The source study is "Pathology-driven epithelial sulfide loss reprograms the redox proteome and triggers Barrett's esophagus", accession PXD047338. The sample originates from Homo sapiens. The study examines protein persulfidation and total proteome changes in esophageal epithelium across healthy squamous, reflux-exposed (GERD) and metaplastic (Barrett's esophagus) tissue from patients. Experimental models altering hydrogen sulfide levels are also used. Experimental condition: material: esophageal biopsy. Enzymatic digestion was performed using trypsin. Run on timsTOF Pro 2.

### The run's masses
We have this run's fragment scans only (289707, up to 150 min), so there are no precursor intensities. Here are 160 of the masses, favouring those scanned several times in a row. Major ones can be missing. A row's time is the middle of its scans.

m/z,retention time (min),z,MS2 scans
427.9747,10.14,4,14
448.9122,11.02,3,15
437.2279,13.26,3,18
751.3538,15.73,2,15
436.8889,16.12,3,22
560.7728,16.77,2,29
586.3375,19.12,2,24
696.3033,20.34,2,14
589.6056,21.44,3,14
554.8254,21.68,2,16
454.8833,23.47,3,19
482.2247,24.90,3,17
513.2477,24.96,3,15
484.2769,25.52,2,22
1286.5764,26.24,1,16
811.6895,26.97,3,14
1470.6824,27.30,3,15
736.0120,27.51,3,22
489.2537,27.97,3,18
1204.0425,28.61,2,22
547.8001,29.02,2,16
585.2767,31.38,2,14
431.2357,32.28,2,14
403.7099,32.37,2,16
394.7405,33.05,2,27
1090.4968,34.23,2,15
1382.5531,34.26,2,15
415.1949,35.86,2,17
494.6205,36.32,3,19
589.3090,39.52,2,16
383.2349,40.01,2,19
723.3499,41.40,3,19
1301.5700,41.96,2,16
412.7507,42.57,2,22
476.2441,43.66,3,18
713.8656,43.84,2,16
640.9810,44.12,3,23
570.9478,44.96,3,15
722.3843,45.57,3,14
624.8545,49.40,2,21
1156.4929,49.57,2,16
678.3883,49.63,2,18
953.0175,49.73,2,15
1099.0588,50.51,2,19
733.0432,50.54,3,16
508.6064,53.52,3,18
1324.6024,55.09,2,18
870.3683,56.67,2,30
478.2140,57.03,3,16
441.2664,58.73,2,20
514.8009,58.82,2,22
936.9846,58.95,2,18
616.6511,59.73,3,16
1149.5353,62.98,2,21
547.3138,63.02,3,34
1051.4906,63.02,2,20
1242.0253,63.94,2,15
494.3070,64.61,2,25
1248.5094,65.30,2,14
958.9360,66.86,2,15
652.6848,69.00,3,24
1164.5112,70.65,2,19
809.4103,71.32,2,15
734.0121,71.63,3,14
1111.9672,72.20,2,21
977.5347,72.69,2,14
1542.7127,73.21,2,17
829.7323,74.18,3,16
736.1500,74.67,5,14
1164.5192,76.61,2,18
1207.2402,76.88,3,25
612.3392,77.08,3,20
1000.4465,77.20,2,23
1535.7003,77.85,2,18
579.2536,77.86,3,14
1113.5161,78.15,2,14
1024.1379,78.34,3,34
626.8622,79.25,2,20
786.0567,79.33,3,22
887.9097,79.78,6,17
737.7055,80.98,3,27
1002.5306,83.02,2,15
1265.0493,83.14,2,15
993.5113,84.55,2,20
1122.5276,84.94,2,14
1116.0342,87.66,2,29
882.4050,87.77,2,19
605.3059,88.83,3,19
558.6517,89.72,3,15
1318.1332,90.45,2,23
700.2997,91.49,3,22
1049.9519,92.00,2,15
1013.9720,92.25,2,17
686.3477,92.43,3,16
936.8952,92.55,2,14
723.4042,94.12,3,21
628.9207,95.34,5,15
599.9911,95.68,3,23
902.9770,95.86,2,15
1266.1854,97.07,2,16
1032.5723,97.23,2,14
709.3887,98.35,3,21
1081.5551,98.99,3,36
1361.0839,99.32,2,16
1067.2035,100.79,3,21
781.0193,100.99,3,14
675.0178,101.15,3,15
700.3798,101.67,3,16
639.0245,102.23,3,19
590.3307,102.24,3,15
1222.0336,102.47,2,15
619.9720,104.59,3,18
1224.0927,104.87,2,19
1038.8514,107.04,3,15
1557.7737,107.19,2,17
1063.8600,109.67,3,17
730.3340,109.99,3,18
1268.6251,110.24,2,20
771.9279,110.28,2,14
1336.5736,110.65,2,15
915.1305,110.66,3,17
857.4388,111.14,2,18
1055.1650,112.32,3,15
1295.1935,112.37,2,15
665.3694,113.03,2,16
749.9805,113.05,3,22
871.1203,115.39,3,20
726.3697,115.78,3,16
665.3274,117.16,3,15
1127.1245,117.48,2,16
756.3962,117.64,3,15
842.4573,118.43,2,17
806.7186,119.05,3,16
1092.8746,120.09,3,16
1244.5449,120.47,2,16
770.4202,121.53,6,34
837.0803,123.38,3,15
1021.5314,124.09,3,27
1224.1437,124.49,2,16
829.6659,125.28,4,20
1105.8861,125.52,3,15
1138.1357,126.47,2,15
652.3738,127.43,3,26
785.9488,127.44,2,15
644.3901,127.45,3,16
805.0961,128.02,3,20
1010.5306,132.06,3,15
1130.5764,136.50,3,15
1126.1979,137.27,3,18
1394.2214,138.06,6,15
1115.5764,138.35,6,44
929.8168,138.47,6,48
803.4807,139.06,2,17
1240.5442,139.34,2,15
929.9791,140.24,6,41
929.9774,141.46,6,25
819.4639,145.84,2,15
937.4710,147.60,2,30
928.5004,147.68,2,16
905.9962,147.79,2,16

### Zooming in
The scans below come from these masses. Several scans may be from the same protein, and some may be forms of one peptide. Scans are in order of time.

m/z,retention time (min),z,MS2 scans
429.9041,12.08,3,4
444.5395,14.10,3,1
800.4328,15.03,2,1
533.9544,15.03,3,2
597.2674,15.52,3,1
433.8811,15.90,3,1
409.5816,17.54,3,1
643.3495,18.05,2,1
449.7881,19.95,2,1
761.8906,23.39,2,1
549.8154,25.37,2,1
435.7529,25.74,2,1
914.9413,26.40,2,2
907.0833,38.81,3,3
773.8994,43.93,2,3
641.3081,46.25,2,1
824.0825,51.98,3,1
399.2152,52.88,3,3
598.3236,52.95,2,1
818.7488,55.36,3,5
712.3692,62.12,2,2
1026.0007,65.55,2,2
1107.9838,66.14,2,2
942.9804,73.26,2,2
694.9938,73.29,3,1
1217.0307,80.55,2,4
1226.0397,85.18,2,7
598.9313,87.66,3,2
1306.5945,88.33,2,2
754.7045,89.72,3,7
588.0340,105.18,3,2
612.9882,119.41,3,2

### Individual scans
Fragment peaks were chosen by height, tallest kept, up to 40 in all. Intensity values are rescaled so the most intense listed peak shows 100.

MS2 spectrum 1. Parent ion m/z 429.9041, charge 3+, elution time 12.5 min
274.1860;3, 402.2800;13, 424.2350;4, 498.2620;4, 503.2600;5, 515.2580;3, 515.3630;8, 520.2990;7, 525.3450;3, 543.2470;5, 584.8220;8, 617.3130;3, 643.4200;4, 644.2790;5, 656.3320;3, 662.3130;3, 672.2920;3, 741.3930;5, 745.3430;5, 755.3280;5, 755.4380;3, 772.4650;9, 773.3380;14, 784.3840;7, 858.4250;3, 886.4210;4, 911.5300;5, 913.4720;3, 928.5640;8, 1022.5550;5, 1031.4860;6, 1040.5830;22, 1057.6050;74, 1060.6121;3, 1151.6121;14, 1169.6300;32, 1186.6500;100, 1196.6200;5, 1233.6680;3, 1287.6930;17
Matched peaks:
y2 +VR 274.1860
y3 +K 402.2800
y4 +L 515.3630
y11 1186.6500
b8 773.3380
b9 +L 886.4210
y11-NH3 1169.6300
y11-H2O^2 584.8220
b8-H2O 755.3280
precursor-NH3^3 424.2350
precursor 1287.6930
Proposed peptides:
  TVM(ox)GAAPELKVR 40%
  VRSSFGRGFFK 5%
  other 55%
Source protein: HEAT repeat-containing protein 5B (HEATR5B, Q9P2D3), if the peptide is right

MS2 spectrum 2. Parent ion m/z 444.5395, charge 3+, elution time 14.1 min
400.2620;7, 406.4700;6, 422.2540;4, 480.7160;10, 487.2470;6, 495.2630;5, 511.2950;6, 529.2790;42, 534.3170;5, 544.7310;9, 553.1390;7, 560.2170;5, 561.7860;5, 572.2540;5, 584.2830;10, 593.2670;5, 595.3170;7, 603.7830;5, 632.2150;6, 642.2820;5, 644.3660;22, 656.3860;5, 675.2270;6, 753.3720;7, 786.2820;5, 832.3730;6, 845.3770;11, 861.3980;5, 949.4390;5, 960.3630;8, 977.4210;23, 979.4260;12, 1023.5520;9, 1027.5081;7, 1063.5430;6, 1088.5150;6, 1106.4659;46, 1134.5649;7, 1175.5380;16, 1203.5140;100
Matched peaks:
y3 +RPK 400.2620
y7 977.4210
y8 +E 1106.4659
y9 +P 1203.5140
b8^2 544.7310
y4-H2O 511.2950
y6-NH3 845.3770
b6-NH3 786.2820
Proposed peptides:
  KPEDW(diox)DERPK 85%
  other 15%
Source protein: Calnexin (CANX, P27824)

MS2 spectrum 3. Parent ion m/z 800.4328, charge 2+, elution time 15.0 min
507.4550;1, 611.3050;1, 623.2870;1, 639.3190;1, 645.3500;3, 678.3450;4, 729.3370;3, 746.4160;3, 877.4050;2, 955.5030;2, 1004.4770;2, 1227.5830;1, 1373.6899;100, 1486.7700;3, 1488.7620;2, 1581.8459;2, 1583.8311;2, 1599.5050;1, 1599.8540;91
Matched peaks:
y6 645.3500
y7 +T 746.4160
y9 +EE 1004.4770
y13 1373.6899
y14 +I 1486.7700
b9 955.5030
y13-H2O^2 678.3450
precursor 1599.8540
Proposed peptides:
  IIPGSKEETPSKEGK 90%
Source protein: MAGUK p55 subfamily member 7 (MPP7, Q5T2T1)

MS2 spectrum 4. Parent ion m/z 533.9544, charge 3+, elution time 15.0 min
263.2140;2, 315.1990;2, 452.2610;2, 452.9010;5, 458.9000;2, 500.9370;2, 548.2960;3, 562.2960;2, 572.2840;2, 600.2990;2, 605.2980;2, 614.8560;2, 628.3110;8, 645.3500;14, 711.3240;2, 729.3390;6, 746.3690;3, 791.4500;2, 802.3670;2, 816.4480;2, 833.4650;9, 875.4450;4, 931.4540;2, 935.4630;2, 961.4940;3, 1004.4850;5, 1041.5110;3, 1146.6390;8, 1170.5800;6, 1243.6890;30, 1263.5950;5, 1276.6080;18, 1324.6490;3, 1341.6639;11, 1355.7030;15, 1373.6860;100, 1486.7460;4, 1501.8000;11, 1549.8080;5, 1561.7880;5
The same neutral mass as scan 3, at another charge and at about the same time. The peaks in common include scan 3's y6, y9, y13 and y14.
Matched peaks:
y5 548.2960
y6 +P 645.3500
y8 +ET 875.4450
y9 +E 1004.4850
y12 +GSK 1276.6080
y13 +P 1373.6860
y14 +I 1486.7460
y13-H2O 1355.7030
Proposed peptides:
  IIPGSKEETPSKEGK 90%
Source protein: MAGUK p55 subfamily member 7 (MPP7, Q5T2T1)

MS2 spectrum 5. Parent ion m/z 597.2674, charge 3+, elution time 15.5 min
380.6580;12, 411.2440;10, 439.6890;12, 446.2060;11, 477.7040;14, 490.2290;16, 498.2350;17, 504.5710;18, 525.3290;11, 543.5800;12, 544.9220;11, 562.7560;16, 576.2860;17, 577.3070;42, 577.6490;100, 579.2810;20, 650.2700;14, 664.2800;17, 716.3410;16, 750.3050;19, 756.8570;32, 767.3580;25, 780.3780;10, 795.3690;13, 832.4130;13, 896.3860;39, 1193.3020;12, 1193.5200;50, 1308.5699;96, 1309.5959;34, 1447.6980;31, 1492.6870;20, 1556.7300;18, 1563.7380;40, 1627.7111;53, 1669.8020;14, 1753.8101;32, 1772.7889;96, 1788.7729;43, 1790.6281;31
Matched peaks:
y6 767.3580
y7 +E 896.3860
y8^2 +V 498.2350
y9^2 +E 562.7560
y12^3 +GKW(ox) 504.5710
b10^2 650.2700
y7-H2O^2 439.6890
y10-H2O 1308.5699
y12-CH4SO 1447.6980
b4-H2O 446.2060
Proposed peptides:
  YDGKW(ox)EVEEM(ox)KESK 35%
  other 65%
Source protein: Calnexin (CANX, P27824), if the peptide is right

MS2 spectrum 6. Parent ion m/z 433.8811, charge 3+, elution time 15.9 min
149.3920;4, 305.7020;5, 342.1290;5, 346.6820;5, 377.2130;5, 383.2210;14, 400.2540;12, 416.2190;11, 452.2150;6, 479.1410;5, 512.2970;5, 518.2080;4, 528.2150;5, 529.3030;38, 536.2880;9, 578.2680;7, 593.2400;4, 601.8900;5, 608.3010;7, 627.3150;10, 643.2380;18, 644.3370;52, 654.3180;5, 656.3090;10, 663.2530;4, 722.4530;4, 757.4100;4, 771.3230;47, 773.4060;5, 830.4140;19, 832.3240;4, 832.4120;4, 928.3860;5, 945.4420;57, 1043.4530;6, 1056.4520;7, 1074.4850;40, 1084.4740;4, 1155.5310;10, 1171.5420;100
Compared with scan 2, this peptide measures about 31.98 Da lighter. Shifted by that mass: that scan's y7 to 945.4420, y8 to 1074.4850, y9 to 1171.5420.
Matched peaks:
y4 529.3030
y5 +D 644.3370
y6 +W 830.4140
y7 +D 945.4420
y8 +E 1074.4850
y9 +P 1171.5420
b5 656.3090
b6 +D 771.3230
y5-NH3 627.3150
b4-H2O 452.2150
internal PED 342.1290
internal PEDWD 643.2380
Proposed peptides:
  KPEDWDERPK 99%
Source protein: Calnexin (CANX, P27824)

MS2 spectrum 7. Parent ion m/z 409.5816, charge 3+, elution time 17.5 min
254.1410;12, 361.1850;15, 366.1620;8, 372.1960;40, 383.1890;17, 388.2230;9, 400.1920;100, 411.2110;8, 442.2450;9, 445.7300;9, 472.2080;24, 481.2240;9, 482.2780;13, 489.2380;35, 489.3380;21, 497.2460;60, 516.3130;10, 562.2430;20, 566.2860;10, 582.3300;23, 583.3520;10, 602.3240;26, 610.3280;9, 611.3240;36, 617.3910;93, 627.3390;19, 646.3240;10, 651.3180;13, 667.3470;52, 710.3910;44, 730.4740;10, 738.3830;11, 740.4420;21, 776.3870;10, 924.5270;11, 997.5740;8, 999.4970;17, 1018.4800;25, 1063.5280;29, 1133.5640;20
Matched peaks:
y4 489.3380
y6 +GA 617.3910
y7 +L 730.4740
b3 +NRE 400.1920
b4 +P 497.2460
b5 +L 610.3280
b6 +G 667.3470
b7 +A 738.3830
b7-NH3^2 361.1850
b8-H2O^2 411.2110
a3 372.1960
a5 582.3300
a7 710.3910
Proposed peptides:
  NREPLGATIKK 90%
Source protein: MAGUK p55 subfamily member 7 (MPP7, Q5T2T1)

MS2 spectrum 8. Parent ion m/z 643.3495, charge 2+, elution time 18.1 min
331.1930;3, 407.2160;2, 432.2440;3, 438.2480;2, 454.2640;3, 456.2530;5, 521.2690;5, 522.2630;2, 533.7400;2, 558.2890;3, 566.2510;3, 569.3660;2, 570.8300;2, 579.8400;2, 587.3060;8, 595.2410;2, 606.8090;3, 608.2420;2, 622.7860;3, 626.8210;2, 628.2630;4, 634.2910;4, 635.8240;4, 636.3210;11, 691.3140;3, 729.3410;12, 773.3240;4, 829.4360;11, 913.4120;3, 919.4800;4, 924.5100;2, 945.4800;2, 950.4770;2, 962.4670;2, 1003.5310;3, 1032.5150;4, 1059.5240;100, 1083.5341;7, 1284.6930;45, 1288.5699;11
Relative to scan 4, this peptide measures about 314.16 Da lighter. Shifted by that mass: scan 4's y6 to 331.1930 (y3 here), y12 to 962.4670 (y9 here), y13 to 1059.5240 (y10 here).
Matched peaks:
y3 +PSK 331.1930
y4 +T 432.2440
y9 962.4670
y10 +P 1059.5240
y10-H2O^2 521.2690
Proposed peptides:
  IIPGSKEETPSK 90%
Source protein: MAGUK p55 subfamily member 7 (MPP7, Q5T2T1)

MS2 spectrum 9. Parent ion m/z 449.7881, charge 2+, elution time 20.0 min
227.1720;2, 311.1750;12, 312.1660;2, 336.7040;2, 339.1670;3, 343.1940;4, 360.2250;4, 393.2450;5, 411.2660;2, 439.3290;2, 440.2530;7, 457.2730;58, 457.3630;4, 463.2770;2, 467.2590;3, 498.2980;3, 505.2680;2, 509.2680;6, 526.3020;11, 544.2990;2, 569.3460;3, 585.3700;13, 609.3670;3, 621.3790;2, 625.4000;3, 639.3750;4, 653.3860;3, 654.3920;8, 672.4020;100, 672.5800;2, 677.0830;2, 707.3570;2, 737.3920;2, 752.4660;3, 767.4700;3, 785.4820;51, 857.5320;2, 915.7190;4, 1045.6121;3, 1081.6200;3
Matched peaks:
y3 +NVK 360.2250
y4 +P 457.2730
y5 +K 585.3700
y6 +S 672.4020
y6^2 336.7040
y7 +L 785.4820
y7^2 393.2450
b2 +LL 227.1720
b6 653.3860
b7 +V 752.4660
y3-NH3 343.1940
y4-NH3 440.2530
y6-H2O 654.3920
y7-H2O 767.4700
a6 625.4000
Proposed peptides:
  LLSKPNVK 99%
Source protein: MAGUK p55 subfamily member 7 (MPP7, Q5T2T1)

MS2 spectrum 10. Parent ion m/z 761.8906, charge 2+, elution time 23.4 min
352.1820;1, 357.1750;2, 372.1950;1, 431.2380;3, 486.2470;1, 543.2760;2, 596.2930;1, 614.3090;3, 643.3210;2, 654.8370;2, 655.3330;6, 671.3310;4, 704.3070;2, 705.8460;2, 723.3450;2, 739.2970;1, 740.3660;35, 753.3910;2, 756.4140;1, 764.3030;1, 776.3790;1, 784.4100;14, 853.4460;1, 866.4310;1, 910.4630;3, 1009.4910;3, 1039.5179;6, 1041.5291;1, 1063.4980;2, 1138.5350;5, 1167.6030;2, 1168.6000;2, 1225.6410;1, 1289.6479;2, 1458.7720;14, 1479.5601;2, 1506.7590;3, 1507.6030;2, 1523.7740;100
Matched peaks:
y9 1009.4910
y10 +E 1138.5350
y12^2 +AV 654.8370
b12 1289.6479
b12-CH4SO 1225.6410
precursor-NH3^2 753.3910
Proposed peptides:
  LTAVEGSM(ox)KENISK 90%
Source protein: Enhancer of mRNA-decapping protein 4 (EDC4, Q6P2E9)

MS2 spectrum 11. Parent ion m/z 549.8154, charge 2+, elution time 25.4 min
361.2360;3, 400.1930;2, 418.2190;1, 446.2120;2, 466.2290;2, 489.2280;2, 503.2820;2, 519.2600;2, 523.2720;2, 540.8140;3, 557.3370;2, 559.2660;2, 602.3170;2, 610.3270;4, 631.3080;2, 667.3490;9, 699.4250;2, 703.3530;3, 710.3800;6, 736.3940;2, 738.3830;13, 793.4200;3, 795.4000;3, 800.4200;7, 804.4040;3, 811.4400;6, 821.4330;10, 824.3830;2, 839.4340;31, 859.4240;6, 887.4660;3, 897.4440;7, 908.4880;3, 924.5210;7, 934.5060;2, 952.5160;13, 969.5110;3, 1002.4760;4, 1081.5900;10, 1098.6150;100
Against scan 7, the neutral mass is about 128.11 Da lighter. The peaks in common include that scan's b3, b5, b6 and b7.
Matched peaks:
b3 +NRE 400.1930
b5 +PL 610.3270
b6 +G 667.3490
b7 +A 738.3830
b8 +T 839.4340
b9 +I 952.5160
b9-H2O 934.5060
a8 811.4400
a9 924.5210
precursor-H2O^2 540.8140
precursor 1098.6150
Proposed peptides:
  NREPLGATIK 99%
Source protein: MAGUK p55 subfamily member 7 (MPP7, Q5T2T1)

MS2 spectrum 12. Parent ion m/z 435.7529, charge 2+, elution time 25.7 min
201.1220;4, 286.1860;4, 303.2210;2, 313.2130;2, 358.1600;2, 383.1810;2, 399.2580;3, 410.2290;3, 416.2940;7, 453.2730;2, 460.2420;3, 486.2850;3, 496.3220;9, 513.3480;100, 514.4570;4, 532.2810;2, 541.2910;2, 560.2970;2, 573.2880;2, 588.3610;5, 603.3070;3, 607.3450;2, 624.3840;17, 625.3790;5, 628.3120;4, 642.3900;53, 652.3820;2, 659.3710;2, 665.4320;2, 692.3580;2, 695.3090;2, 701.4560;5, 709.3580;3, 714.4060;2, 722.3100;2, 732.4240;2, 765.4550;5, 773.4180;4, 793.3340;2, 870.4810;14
Matched peaks:
y3 +LKR 416.2940
y4 +P 513.3480
y5 +E 642.3900
b3 +DLE 358.1600
y2-NH3 286.1860
y4-NH3 496.3220
y5-H2O 624.3840
y5-NH3 625.3790
a2 201.1220
internal LEPL 453.2730
Proposed peptides:
  DLEPLKR 85%
  other 15%
Source protein: Ubiquitin-like modifier-activating enzyme 7 (UBA7, P41226)

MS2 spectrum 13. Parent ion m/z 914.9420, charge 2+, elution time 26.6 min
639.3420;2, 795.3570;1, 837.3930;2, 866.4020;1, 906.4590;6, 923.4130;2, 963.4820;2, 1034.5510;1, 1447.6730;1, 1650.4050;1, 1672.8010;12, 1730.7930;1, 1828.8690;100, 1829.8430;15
Matched peaks:
y7 639.3420
y10 +PP(ox)G 906.4590
y11 +G 963.4820
b9 795.3570
b10 +A 866.4020
b11 +G 923.4130
precursor 1828.8690
Proposed peptides:
  VGP(ox)P(ox)GPSGNAGPP(ox)GPP(ox)GPAGK 15%
  VGPP(ox)GP(ox)SGNAGPP(ox)GPP(ox)GPAGK 15%
  other 70%
Source protein: Collagen alpha-1(I) chain (COL1A1, P02452), if the peptide is right

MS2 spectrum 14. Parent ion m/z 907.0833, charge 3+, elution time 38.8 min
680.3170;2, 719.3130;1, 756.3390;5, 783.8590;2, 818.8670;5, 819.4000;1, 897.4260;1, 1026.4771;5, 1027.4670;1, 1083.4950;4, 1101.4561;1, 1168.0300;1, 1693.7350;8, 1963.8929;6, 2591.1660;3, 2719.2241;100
Matched peaks:
y11 1026.4771
y12 +G 1083.4950
y20^2 897.4260
y22 +P(ox)G 1963.8929
y28 2591.1660
b8 756.3390
b18^2 818.8670
b19 +G 1693.7350
y18-NH3^2 783.8590
precursor 2719.2241
Proposed peptides:
  GAP(ox)GDRGEP(ox)GPP(ox)GPAGFAGPP(ox)GADGQP(ox)GAK 30%
  other 70%
Source protein: Collagen alpha-1(I) chain (COL1A1, P02452), if the peptide is right

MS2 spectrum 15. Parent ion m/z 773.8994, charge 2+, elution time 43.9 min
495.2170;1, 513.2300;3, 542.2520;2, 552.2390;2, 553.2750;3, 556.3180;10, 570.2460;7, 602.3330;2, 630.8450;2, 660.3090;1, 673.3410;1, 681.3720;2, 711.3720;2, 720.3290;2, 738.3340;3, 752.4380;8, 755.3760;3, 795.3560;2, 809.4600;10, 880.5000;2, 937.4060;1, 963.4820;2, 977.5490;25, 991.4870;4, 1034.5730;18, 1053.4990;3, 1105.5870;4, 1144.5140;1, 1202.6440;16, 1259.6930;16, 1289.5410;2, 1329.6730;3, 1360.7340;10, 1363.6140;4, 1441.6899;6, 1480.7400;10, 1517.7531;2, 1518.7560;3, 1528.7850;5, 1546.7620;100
Matched peaks:
y6 556.3180
y8 +PV 752.4380
y9 +G 809.4600
y10 +A 880.5000
y11 +P 977.5490
y12 +G 1034.5730
y14 +PA 1202.6440
y15 +G 1259.6930
y16 +T 1360.7340
b6 513.2300
b7 +G 570.2460
b9 +PA 738.3340
b10 +G 795.3560
b12 +PV 991.4870
b6-H2O 495.2170
b7-H2O 552.2390
b9-H2O 720.3290
a7 542.2520
a12 963.4820
Proposed peptides:
  GETGPAGPAGPVGPVGAR 99%
Source protein: Collagen alpha-1(I) chain (COL1A1, P02452)

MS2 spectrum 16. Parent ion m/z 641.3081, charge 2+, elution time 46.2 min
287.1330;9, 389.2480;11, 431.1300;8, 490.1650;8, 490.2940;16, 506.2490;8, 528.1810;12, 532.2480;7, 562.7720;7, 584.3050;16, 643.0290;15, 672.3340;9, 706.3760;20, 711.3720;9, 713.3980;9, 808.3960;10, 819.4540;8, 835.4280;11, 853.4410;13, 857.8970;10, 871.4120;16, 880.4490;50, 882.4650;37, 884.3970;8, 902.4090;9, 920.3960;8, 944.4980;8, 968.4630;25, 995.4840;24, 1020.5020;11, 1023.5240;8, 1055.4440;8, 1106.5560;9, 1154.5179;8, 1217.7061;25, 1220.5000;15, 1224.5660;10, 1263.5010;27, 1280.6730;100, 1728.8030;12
Matched peaks:
y7 880.4490
y8 +D 995.4840
b3 +SAQ 287.1330
Proposed peptides:
  SAQDPTM(ox)LQFK 60%
  other 40%
Source protein: Cingulin (CGN, Q9P2M7), if the peptide is right

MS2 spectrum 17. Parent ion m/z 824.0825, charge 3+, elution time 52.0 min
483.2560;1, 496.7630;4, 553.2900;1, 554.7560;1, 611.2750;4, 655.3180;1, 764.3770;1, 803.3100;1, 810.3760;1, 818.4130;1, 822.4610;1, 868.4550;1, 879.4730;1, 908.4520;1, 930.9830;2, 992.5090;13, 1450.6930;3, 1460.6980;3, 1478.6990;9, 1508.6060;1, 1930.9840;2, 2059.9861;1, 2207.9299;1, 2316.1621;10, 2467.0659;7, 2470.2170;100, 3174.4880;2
Matched peaks:
y8 822.4610
y9 +G 879.4730
y10 +P(ox) 992.5090
y10^2 496.7630
y20 1930.9840
y25 2316.1621
b8 611.2750
b17 1478.6990
b17-H2O 1460.6980
precursor-NH3^3 818.4130
precursor 2470.2170
Proposed peptides:
  GPP(ox)GSAGAP(ox)GKDGLNGLP(ox)GP(ox)IGPP(ox)GPR 10%
  GPP(ox)GSAGAP(ox)GKDGLNGLP(ox)GPIGP(ox)P(ox)GPR 10%
  GPP(ox)GSAGAP(ox)GKDGLNGLP(ox)GPIGPP(ox)GP(ox)R 10%
  other 70%
Source protein: Collagen alpha-1(I) chain (COL1A1, P02452), if the peptide is right

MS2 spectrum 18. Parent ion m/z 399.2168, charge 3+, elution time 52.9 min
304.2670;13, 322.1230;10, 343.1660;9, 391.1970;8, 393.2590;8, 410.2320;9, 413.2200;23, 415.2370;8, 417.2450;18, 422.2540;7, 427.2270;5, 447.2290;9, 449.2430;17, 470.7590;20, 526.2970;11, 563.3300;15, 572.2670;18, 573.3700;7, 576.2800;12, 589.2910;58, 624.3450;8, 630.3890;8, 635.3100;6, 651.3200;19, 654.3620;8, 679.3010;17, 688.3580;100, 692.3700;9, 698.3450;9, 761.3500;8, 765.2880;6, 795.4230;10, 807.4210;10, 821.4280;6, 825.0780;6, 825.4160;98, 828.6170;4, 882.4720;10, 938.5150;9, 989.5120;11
Matched peaks:
y3 +ELR 417.2450
y5 +GD 589.2910
y6 +V 688.3580
y7 +H 825.4160
y7^2 413.2200
y8 +I 938.5150
y9^2 +L 526.2970
y5-NH3 572.2670
y7-H2O 807.4210
Proposed peptides:
  SGLIHVGDELR 99%
Source protein: MAGUK p55 subfamily member 7 (MPP7, Q5T2T1)

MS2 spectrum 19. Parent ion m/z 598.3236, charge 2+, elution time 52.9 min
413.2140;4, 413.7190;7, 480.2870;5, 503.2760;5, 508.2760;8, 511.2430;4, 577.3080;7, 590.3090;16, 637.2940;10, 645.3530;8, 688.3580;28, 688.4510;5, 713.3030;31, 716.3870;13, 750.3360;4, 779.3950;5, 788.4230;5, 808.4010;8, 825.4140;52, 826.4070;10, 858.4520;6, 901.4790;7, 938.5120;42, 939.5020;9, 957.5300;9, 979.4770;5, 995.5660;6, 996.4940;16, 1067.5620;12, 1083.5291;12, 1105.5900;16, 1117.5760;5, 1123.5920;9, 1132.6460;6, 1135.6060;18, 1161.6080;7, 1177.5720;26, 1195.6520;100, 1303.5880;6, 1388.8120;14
The same neutral mass as scan 18, in a different charge state and at about the same time. Recurring here: that scan's y6, y7, y7^2 and y8.
Matched peaks:
y6 688.3580
y7 +H 825.4140
y7^2 413.2140
y8 +I 938.5120
b5 508.2760
b8 +VGD 779.3950
y7-NH3 808.4010
a5 480.2870
Proposed peptides:
  SGLIHVGDELR 90%
Source protein: MAGUK p55 subfamily member 7 (MPP7, Q5T2T1)

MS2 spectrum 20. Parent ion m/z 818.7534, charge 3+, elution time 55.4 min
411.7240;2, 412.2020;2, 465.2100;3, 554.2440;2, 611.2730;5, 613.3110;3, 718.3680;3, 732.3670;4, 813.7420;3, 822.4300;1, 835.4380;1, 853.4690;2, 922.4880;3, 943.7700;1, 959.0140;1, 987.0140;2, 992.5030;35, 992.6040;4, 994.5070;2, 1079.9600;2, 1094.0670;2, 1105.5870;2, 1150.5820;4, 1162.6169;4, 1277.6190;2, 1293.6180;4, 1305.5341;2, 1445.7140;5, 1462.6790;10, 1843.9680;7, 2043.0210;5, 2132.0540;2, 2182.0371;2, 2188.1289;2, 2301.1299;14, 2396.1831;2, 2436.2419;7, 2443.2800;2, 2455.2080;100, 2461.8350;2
Matched peaks:
y8 822.4300
y8^2 411.7240
y10 +P(ox)G 992.5030
y11 +L 1105.5870
y12 +G 1162.6169
y19 1843.9680
y19^2 922.4880
y22 +AGA 2043.0210
y24^2 +GS 1094.0670
y25^2 +P(ox) 1150.5820
b8 611.2730
b6-H2O 465.2100
b17-NH3 1445.7140
Proposed peptides:
  GPP(ox)GSAGAPGKDGLNGLP(ox)GP(ox)IGPP(ox)GPR 10%
  GPP(ox)GSAGAPGKDGLNGLP(ox)GPIGP(ox)P(ox)GPR 10%
  GPP(ox)GSAGAPGKDGLNGLP(ox)GPIGPP(ox)GP(ox)R 10%
  other 70%
Source protein: Collagen alpha-1(I) chain (COL1A1, P02452), if the peptide is right

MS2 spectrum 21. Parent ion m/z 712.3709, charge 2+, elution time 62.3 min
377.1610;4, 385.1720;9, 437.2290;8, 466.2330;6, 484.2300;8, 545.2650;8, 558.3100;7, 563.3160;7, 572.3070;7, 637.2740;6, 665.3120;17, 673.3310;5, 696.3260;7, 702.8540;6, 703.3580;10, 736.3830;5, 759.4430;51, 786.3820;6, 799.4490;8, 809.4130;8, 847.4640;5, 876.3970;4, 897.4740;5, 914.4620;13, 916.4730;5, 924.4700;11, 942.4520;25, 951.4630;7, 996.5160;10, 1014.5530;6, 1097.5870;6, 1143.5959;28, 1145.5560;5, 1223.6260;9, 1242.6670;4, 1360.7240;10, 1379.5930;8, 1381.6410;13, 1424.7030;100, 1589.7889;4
Matched peaks:
y6 665.3120
y11 1223.6260
b5 563.3160
b7 +PV 759.4430
b10 +PTG 1014.5530
b11 +E 1143.5959
b11^2 572.3070
b12 +V 1242.6670
y9-H2O 914.4620
internal PTGE 385.1720
Proposed peptides:
  VTYKAPVPTGEVY 99%
Source protein: Calnexin (CANX, P27824)

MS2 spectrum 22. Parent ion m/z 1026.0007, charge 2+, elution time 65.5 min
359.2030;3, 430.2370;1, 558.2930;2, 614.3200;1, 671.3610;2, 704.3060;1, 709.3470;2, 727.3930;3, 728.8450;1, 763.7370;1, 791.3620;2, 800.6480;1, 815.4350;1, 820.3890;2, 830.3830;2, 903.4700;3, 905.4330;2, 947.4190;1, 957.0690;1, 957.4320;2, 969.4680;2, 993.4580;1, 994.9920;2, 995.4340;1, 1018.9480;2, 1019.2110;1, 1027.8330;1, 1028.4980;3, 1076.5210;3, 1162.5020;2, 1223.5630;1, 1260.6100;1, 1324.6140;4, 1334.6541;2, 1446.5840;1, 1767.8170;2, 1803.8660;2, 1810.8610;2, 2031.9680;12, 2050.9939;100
Matched peaks:
y3 +SPR 359.2030
y4 +A 430.2370
y5 +Q 558.2930
y8 +GSL 815.4350
y11 +SSS 1076.5210
y12 +M(ox) 1223.5630
y13 +T 1324.6140
y18^2 905.4330
y19^2 +Q 969.4680
b6 614.3200
b7 +L 727.3930
y13-CH4SO 1260.6100
precursor 2050.9939
Proposed peptides:
  LQLDGSLTM(ox)SSSGSLQASPR 90%
Source protein: Enhancer of mRNA-decapping protein 4 (EDC4, Q6P2E9)

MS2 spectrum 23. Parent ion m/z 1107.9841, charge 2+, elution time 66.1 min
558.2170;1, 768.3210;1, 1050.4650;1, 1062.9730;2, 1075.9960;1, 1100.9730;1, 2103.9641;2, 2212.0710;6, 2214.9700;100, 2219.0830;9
Matched peaks:
y18^2 1050.4650
b6 558.2170
precursor-CH4SO^2 1075.9960
Proposed peptides:
  DDQGAAKPFTEEDFQEM(ox)IK 60%
  other 40%
Source protein: MAGUK p55 subfamily member 7 (MPP7, Q5T2T1), if the peptide is right

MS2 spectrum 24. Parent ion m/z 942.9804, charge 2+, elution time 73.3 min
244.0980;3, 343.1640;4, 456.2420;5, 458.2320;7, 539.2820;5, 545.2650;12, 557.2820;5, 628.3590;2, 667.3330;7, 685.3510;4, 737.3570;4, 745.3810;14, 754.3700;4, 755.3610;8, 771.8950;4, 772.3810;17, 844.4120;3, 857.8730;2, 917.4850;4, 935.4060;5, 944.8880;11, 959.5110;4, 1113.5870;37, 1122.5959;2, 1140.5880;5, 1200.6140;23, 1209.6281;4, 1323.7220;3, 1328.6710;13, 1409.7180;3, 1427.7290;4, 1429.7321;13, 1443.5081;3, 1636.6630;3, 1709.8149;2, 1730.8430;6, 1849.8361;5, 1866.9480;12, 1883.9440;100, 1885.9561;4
Matched peaks:
y11 1328.6710
y12 +T 1429.7321
y13^2 +I 771.8950
b3 +NVE 343.1640
b4 +I 456.2420
b5 +T 557.2820
b5-H2O 539.2820
Proposed peptides:
  NVEITEQLANGRHFTR 55%
  other 45%
Source protein: ATPase family AAA domain-containing protein 2 (ATAD2, Q6PL18), if the peptide is right

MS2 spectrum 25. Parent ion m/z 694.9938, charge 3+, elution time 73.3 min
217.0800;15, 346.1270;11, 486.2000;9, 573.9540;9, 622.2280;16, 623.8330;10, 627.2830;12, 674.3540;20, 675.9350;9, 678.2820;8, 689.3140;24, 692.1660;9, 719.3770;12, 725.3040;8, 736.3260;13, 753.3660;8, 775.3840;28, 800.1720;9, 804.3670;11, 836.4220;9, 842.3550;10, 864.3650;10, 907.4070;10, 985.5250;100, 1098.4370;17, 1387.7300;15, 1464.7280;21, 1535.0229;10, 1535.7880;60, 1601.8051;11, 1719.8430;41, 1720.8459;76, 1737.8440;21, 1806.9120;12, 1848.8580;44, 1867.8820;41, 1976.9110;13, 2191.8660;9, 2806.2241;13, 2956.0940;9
Matched peaks:
y6 674.3540
y7 +T 775.3840
y9 +PL 985.5250
y13 1464.7280
y14 +A 1535.7880
y15 +W(ox) 1737.8440
b2 +SE 217.0800
b3 +E 346.1270
b9 1098.4370
y15-H2O 1719.8430
y15-NH3 1720.8459
y16-H2O 1848.8580
precursor-NH3^3 689.3140
Proposed peptides:
  SEEW(ox)ADNHLPLTDAELAR 40%
  other 60%
Source protein: Perilipin-3 (PLIN3, O60664), if the peptide is right

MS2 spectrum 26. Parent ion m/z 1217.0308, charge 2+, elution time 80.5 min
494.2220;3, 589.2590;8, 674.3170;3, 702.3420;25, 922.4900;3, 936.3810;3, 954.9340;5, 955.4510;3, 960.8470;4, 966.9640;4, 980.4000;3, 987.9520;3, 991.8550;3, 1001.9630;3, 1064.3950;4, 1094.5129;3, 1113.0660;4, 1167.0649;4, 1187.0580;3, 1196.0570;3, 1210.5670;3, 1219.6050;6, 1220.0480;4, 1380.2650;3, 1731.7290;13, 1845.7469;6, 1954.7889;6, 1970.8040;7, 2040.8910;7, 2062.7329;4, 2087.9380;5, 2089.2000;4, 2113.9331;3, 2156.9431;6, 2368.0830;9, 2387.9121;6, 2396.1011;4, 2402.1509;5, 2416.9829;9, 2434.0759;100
Matched peaks:
y8 936.3810
y15 1731.7290
y18 +PVL 2040.8910
b5 589.2590
b6 +L 702.3420
Proposed peptides:
  NYDPVLPPM(ox)PEDIDDEEDSVK 60%
  other 40%
Source protein: MAGUK p55 subfamily member 7 (MPP7, Q5T2T1), if the peptide is right

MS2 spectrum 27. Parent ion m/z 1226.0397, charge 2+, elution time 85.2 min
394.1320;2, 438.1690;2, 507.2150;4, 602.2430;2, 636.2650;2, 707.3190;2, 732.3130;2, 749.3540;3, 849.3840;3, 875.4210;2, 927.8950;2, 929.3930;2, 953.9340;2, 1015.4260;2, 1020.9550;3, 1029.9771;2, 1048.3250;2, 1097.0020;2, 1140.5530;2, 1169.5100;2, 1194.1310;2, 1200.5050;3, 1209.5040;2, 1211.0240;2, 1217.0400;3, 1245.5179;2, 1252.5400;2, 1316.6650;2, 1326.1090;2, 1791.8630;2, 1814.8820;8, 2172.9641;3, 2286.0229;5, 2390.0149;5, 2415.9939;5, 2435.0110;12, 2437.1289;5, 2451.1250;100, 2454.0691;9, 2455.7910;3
Matched peaks:
y3 +NNM(ox) 394.1320
y4 +L 507.2150
y5 +E 636.2650
y6 +L 749.3540
y18^2 1097.0020
b10 1245.5179
b19 2286.0229
y6-NH3 732.3130
b17-NH3^2 1020.9550
precursor-H2O^2 1217.0400
Proposed peptides:
  EENLSMHQM(diox)LDQTLLELNNM(ox) 25%
  EENLSM(diox)HQMLDQTLLELNNM(ox) 10%
  other 65%
Source protein: Isoform 3 of Tropomyosin alpha-1 chain (TPM1, P09493-3) (or a close relative), if the peptide is right

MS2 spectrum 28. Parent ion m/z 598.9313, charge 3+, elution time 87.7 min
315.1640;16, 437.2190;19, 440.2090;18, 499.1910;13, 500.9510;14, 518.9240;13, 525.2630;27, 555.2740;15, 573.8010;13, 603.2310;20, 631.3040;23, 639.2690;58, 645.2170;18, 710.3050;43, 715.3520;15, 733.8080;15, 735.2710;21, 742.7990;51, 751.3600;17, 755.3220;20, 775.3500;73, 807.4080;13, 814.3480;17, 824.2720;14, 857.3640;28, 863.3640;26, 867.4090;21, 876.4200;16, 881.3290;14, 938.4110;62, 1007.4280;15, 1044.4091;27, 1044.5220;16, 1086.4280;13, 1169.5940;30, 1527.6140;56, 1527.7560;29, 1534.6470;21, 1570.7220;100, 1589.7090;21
Matched peaks:
y5 639.2690
y6 +A 710.3050
y7 +F 857.3640
y13 1527.6140
b8 775.3500
b9 +Y 938.4110
Proposed peptides:
  APVPTGEVYFADSFDR + an aluminium ion in place of three protons (+23.958 Da) (site open) 40%
  other 60%
Source protein: Calnexin (CANX, P27824), if the peptide is right

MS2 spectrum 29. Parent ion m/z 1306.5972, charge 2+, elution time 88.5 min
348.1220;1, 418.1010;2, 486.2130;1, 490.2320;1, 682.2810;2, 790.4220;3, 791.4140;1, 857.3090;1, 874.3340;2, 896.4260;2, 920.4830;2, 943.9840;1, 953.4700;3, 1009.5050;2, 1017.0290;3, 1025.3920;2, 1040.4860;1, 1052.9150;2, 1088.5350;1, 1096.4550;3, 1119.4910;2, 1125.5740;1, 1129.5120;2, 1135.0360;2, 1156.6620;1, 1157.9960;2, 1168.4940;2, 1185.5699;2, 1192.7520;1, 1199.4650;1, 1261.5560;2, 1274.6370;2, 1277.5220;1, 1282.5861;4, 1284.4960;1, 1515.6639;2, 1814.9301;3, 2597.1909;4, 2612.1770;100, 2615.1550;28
Matched peaks:
y7 790.4220
y8 +Y 953.4700
b4 486.2130
b8 874.3340
y20-H2O^2 1119.4910
b8-NH3 857.3090
precursor 2612.1770
Proposed peptides:
  LENEGSDEDIETDVLYSPQM(ox)ALK 60%
  other 40%
Source protein: Protein O-GlcNAcase (OGA, O60502), if the peptide is right

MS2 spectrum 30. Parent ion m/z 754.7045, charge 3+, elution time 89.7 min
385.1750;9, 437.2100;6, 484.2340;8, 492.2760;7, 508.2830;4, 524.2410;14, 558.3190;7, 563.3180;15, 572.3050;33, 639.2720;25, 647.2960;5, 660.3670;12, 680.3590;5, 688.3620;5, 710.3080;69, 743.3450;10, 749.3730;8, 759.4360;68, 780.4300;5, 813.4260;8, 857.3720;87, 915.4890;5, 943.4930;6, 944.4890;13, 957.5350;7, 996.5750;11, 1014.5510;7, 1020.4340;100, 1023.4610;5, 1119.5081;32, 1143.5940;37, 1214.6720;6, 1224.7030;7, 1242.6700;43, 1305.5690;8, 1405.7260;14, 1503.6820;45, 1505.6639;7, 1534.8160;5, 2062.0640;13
Relative to scan 21, the neutral mass is about 838.36 Da heavier. Shared peaks include scan 21's b5, b7, b10, b11, b11^2 and b12. Moved by the same mass: that scan's y6 to 1503.6820 (y13 here).
Matched peaks:
y3 +FDR 437.2100
y4 +S 524.2410
y5 +D 639.2720
y6 +A 710.3080
y7 +F 857.3720
y8 +Y 1020.4340
y9 +V 1119.5081
y11 +GE 1305.5690
y13 +PT 1503.6820
b4 492.2760
b5 +A 563.3180
b6 +P 660.3670
b7 +V 759.4360
b9 +PT 957.5350
b10 +G 1014.5510
b11 +E 1143.5940
b11^2 572.3050
b12 +V 1242.6700
b13 +Y 1405.7260
y13-H2O^2 743.3450
b14-H2O 1534.8160
a12 1214.6720
internal PTGEV 484.2340
internal PTGEVY 647.2960
Proposed peptides:
  VTYKAPVPTGEVYFADSFDR 99%
Source protein: Calnexin (CANX, P27824)

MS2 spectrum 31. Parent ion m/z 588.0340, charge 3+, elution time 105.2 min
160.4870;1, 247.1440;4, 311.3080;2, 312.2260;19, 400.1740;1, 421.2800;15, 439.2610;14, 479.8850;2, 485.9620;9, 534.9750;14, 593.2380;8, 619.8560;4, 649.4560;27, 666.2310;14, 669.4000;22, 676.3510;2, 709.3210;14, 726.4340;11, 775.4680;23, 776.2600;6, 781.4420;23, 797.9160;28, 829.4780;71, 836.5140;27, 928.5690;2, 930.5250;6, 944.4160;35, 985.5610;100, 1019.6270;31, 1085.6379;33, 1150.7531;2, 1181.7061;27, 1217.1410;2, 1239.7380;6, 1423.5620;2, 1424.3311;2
Matched peaks:
y7 829.4780
y8 +V 928.5690
y9 +G 985.5610
y11 +PV 1181.7061
y12^2 +G 619.8560
y13^2 +V 669.4000
y15^2 +VL 775.4680
b3 +LVV 312.2260
Proposed peptides:
  LVVLVGPVGVGLNELKR 99%
Source protein: MAGUK p55 subfamily member 7 (MPP7, Q5T2T1)

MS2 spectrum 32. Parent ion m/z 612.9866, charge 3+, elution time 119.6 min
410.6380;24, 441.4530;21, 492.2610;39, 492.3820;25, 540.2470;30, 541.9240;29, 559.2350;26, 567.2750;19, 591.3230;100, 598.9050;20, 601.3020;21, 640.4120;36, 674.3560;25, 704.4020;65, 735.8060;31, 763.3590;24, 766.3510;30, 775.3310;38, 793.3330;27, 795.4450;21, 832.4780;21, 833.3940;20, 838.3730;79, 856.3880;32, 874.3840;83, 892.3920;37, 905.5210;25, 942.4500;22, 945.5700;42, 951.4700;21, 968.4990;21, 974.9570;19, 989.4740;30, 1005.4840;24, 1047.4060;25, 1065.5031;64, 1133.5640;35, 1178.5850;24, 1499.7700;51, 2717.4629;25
Matched peaks:
y4 492.2610
y5 +V 591.3230
y6 +L 704.4020
y7 +Q 832.4780
y8 +L 945.5700
b5 559.2350
b7 +FS 793.3330
b8 +V 892.3920
b9 +L 1005.4840
b10 +Q 1133.5640
b10^2 567.2750
y6-CH4SO 640.4120
b7-H2O 775.3310
b8-H2O 874.3840
Proposed peptides:
  EKDGEFSVLQLVGM(ox)LR 90%
Source protein: Ephrin type-A receptor 2 (EPHA2, P29317)

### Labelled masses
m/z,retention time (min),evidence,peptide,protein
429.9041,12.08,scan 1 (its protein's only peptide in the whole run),TVM(ox)GAAPELKVR (only a guess),"HEATR5B, if the peptide is right (rests on one peptide)"
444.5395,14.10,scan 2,KPEDW(diox)DERPK,CANX
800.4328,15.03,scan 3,IIPGSKEETPSKEGK,MPP7
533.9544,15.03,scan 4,IIPGSKEETPSKEGK,MPP7
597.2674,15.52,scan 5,YDGKW(ox)EVEEM(ox)KESK (only a guess),"CANX, if the peptide is right"
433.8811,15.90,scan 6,KPEDWDERPK,CANX
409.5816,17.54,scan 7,NREPLGATIKK,MPP7
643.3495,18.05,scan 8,IIPGSKEETPSK,MPP7
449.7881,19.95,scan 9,LLSKPNVK,MPP7
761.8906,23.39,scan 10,LTAVEGSM(ox)KENISK,EDC4
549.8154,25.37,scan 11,NREPLGATIK,MPP7
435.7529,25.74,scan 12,DLEPLKR,UBA7
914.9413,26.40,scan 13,VGP(ox)P(ox)GPSGNAGPP(ox)GPP(ox)GPAGK (only a guess),"COL1A1, if the peptide is right"
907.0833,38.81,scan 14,GAP(ox)GDRGEP(ox)GPP(ox)GPAGFAGPP(ox)GADGQP(ox)GAK (only a guess),"COL1A1, if the peptide is right"
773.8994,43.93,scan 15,GETGPAGPAGPVGPVGAR,COL1A1
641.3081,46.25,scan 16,SAQDPTM(ox)LQFK (uncertain),"CGN, if the peptide is right"
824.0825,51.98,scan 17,GPP(ox)GSAGAP(ox)GKDGLNGLP(ox)GP(ox)IGPP(ox)GPR (only a guess),"COL1A1, if the peptide is right"
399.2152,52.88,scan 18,SGLIHVGDELR,MPP7
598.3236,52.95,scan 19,SGLIHVGDELR,MPP7
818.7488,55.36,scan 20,GPP(ox)GSAGAPGKDGLNGLP(ox)GP(ox)IGPP(ox)GPR (only a guess),"COL1A1, if the peptide is right"
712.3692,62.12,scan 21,VTYKAPVPTGEVY,CANX
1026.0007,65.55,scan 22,LQLDGSLTM(ox)SSSGSLQASPR,EDC4
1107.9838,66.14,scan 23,DDQGAAKPFTEEDFQEM(ox)IK (uncertain),"MPP7, if the peptide is right"
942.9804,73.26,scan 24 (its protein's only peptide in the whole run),NVEITEQLANGRHFTR (uncertain),"ATAD2, if the peptide is right (rests on one peptide)"
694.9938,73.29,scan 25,SEEW(ox)ADNHLPLTDAELAR (only a guess),"PLIN3, if the peptide is right"
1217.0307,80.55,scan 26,NYDPVLPPM(ox)PEDIDDEEDSVK (uncertain),"MPP7, if the peptide is right"
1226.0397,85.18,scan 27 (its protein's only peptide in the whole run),EENLSMHQM(diox)LDQTLLELNNM(ox) (only a guess),"TPM1 (or a close relative), if the peptide is right (rests on one peptide)"
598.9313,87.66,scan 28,APVPTGEVYFADSFDR with an aluminium ion in place of three protons (+23.958 Da) (unlocalised) (only a guess),"CANX, if the peptide is right"
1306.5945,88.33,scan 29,LENEGSDEDIETDVLYSPQM(ox)ALK (uncertain),"OGA, if the peptide is right"
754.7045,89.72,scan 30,VTYKAPVPTGEVYFADSFDR,CANX
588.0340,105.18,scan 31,LVVLVGPVGVGLNELKR,MPP7
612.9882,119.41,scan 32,EKDGEFSVLQLVGM(ox)LR,EPHA2

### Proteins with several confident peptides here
- Scans 2, 6, 21 and 30: 3 peptides of Calnexin (CANX, P27824). These scans cover residues 58-77 and 283-292 of its 592 residues. Scans 5 and 28 may belong here too.
- Scans 3, 4, 7, 8, 9, 11, 18, 19 and 31: 7 peptides of MAGUK p55 subfamily member 7 (MPP7, Q5T2T1). These scans cover residues 98-105, 145-155, 176-186, 216-230 and 370-386 of its 576 residues. Scans 23 and 26 may belong here too.
- Scans 10 and 22: 2 peptides of Enhancer of mRNA-decapping protein 4 (EDC4, Q6P2E9). These scans cover residues 659-678 and 1074-1087 of its 1401 residues.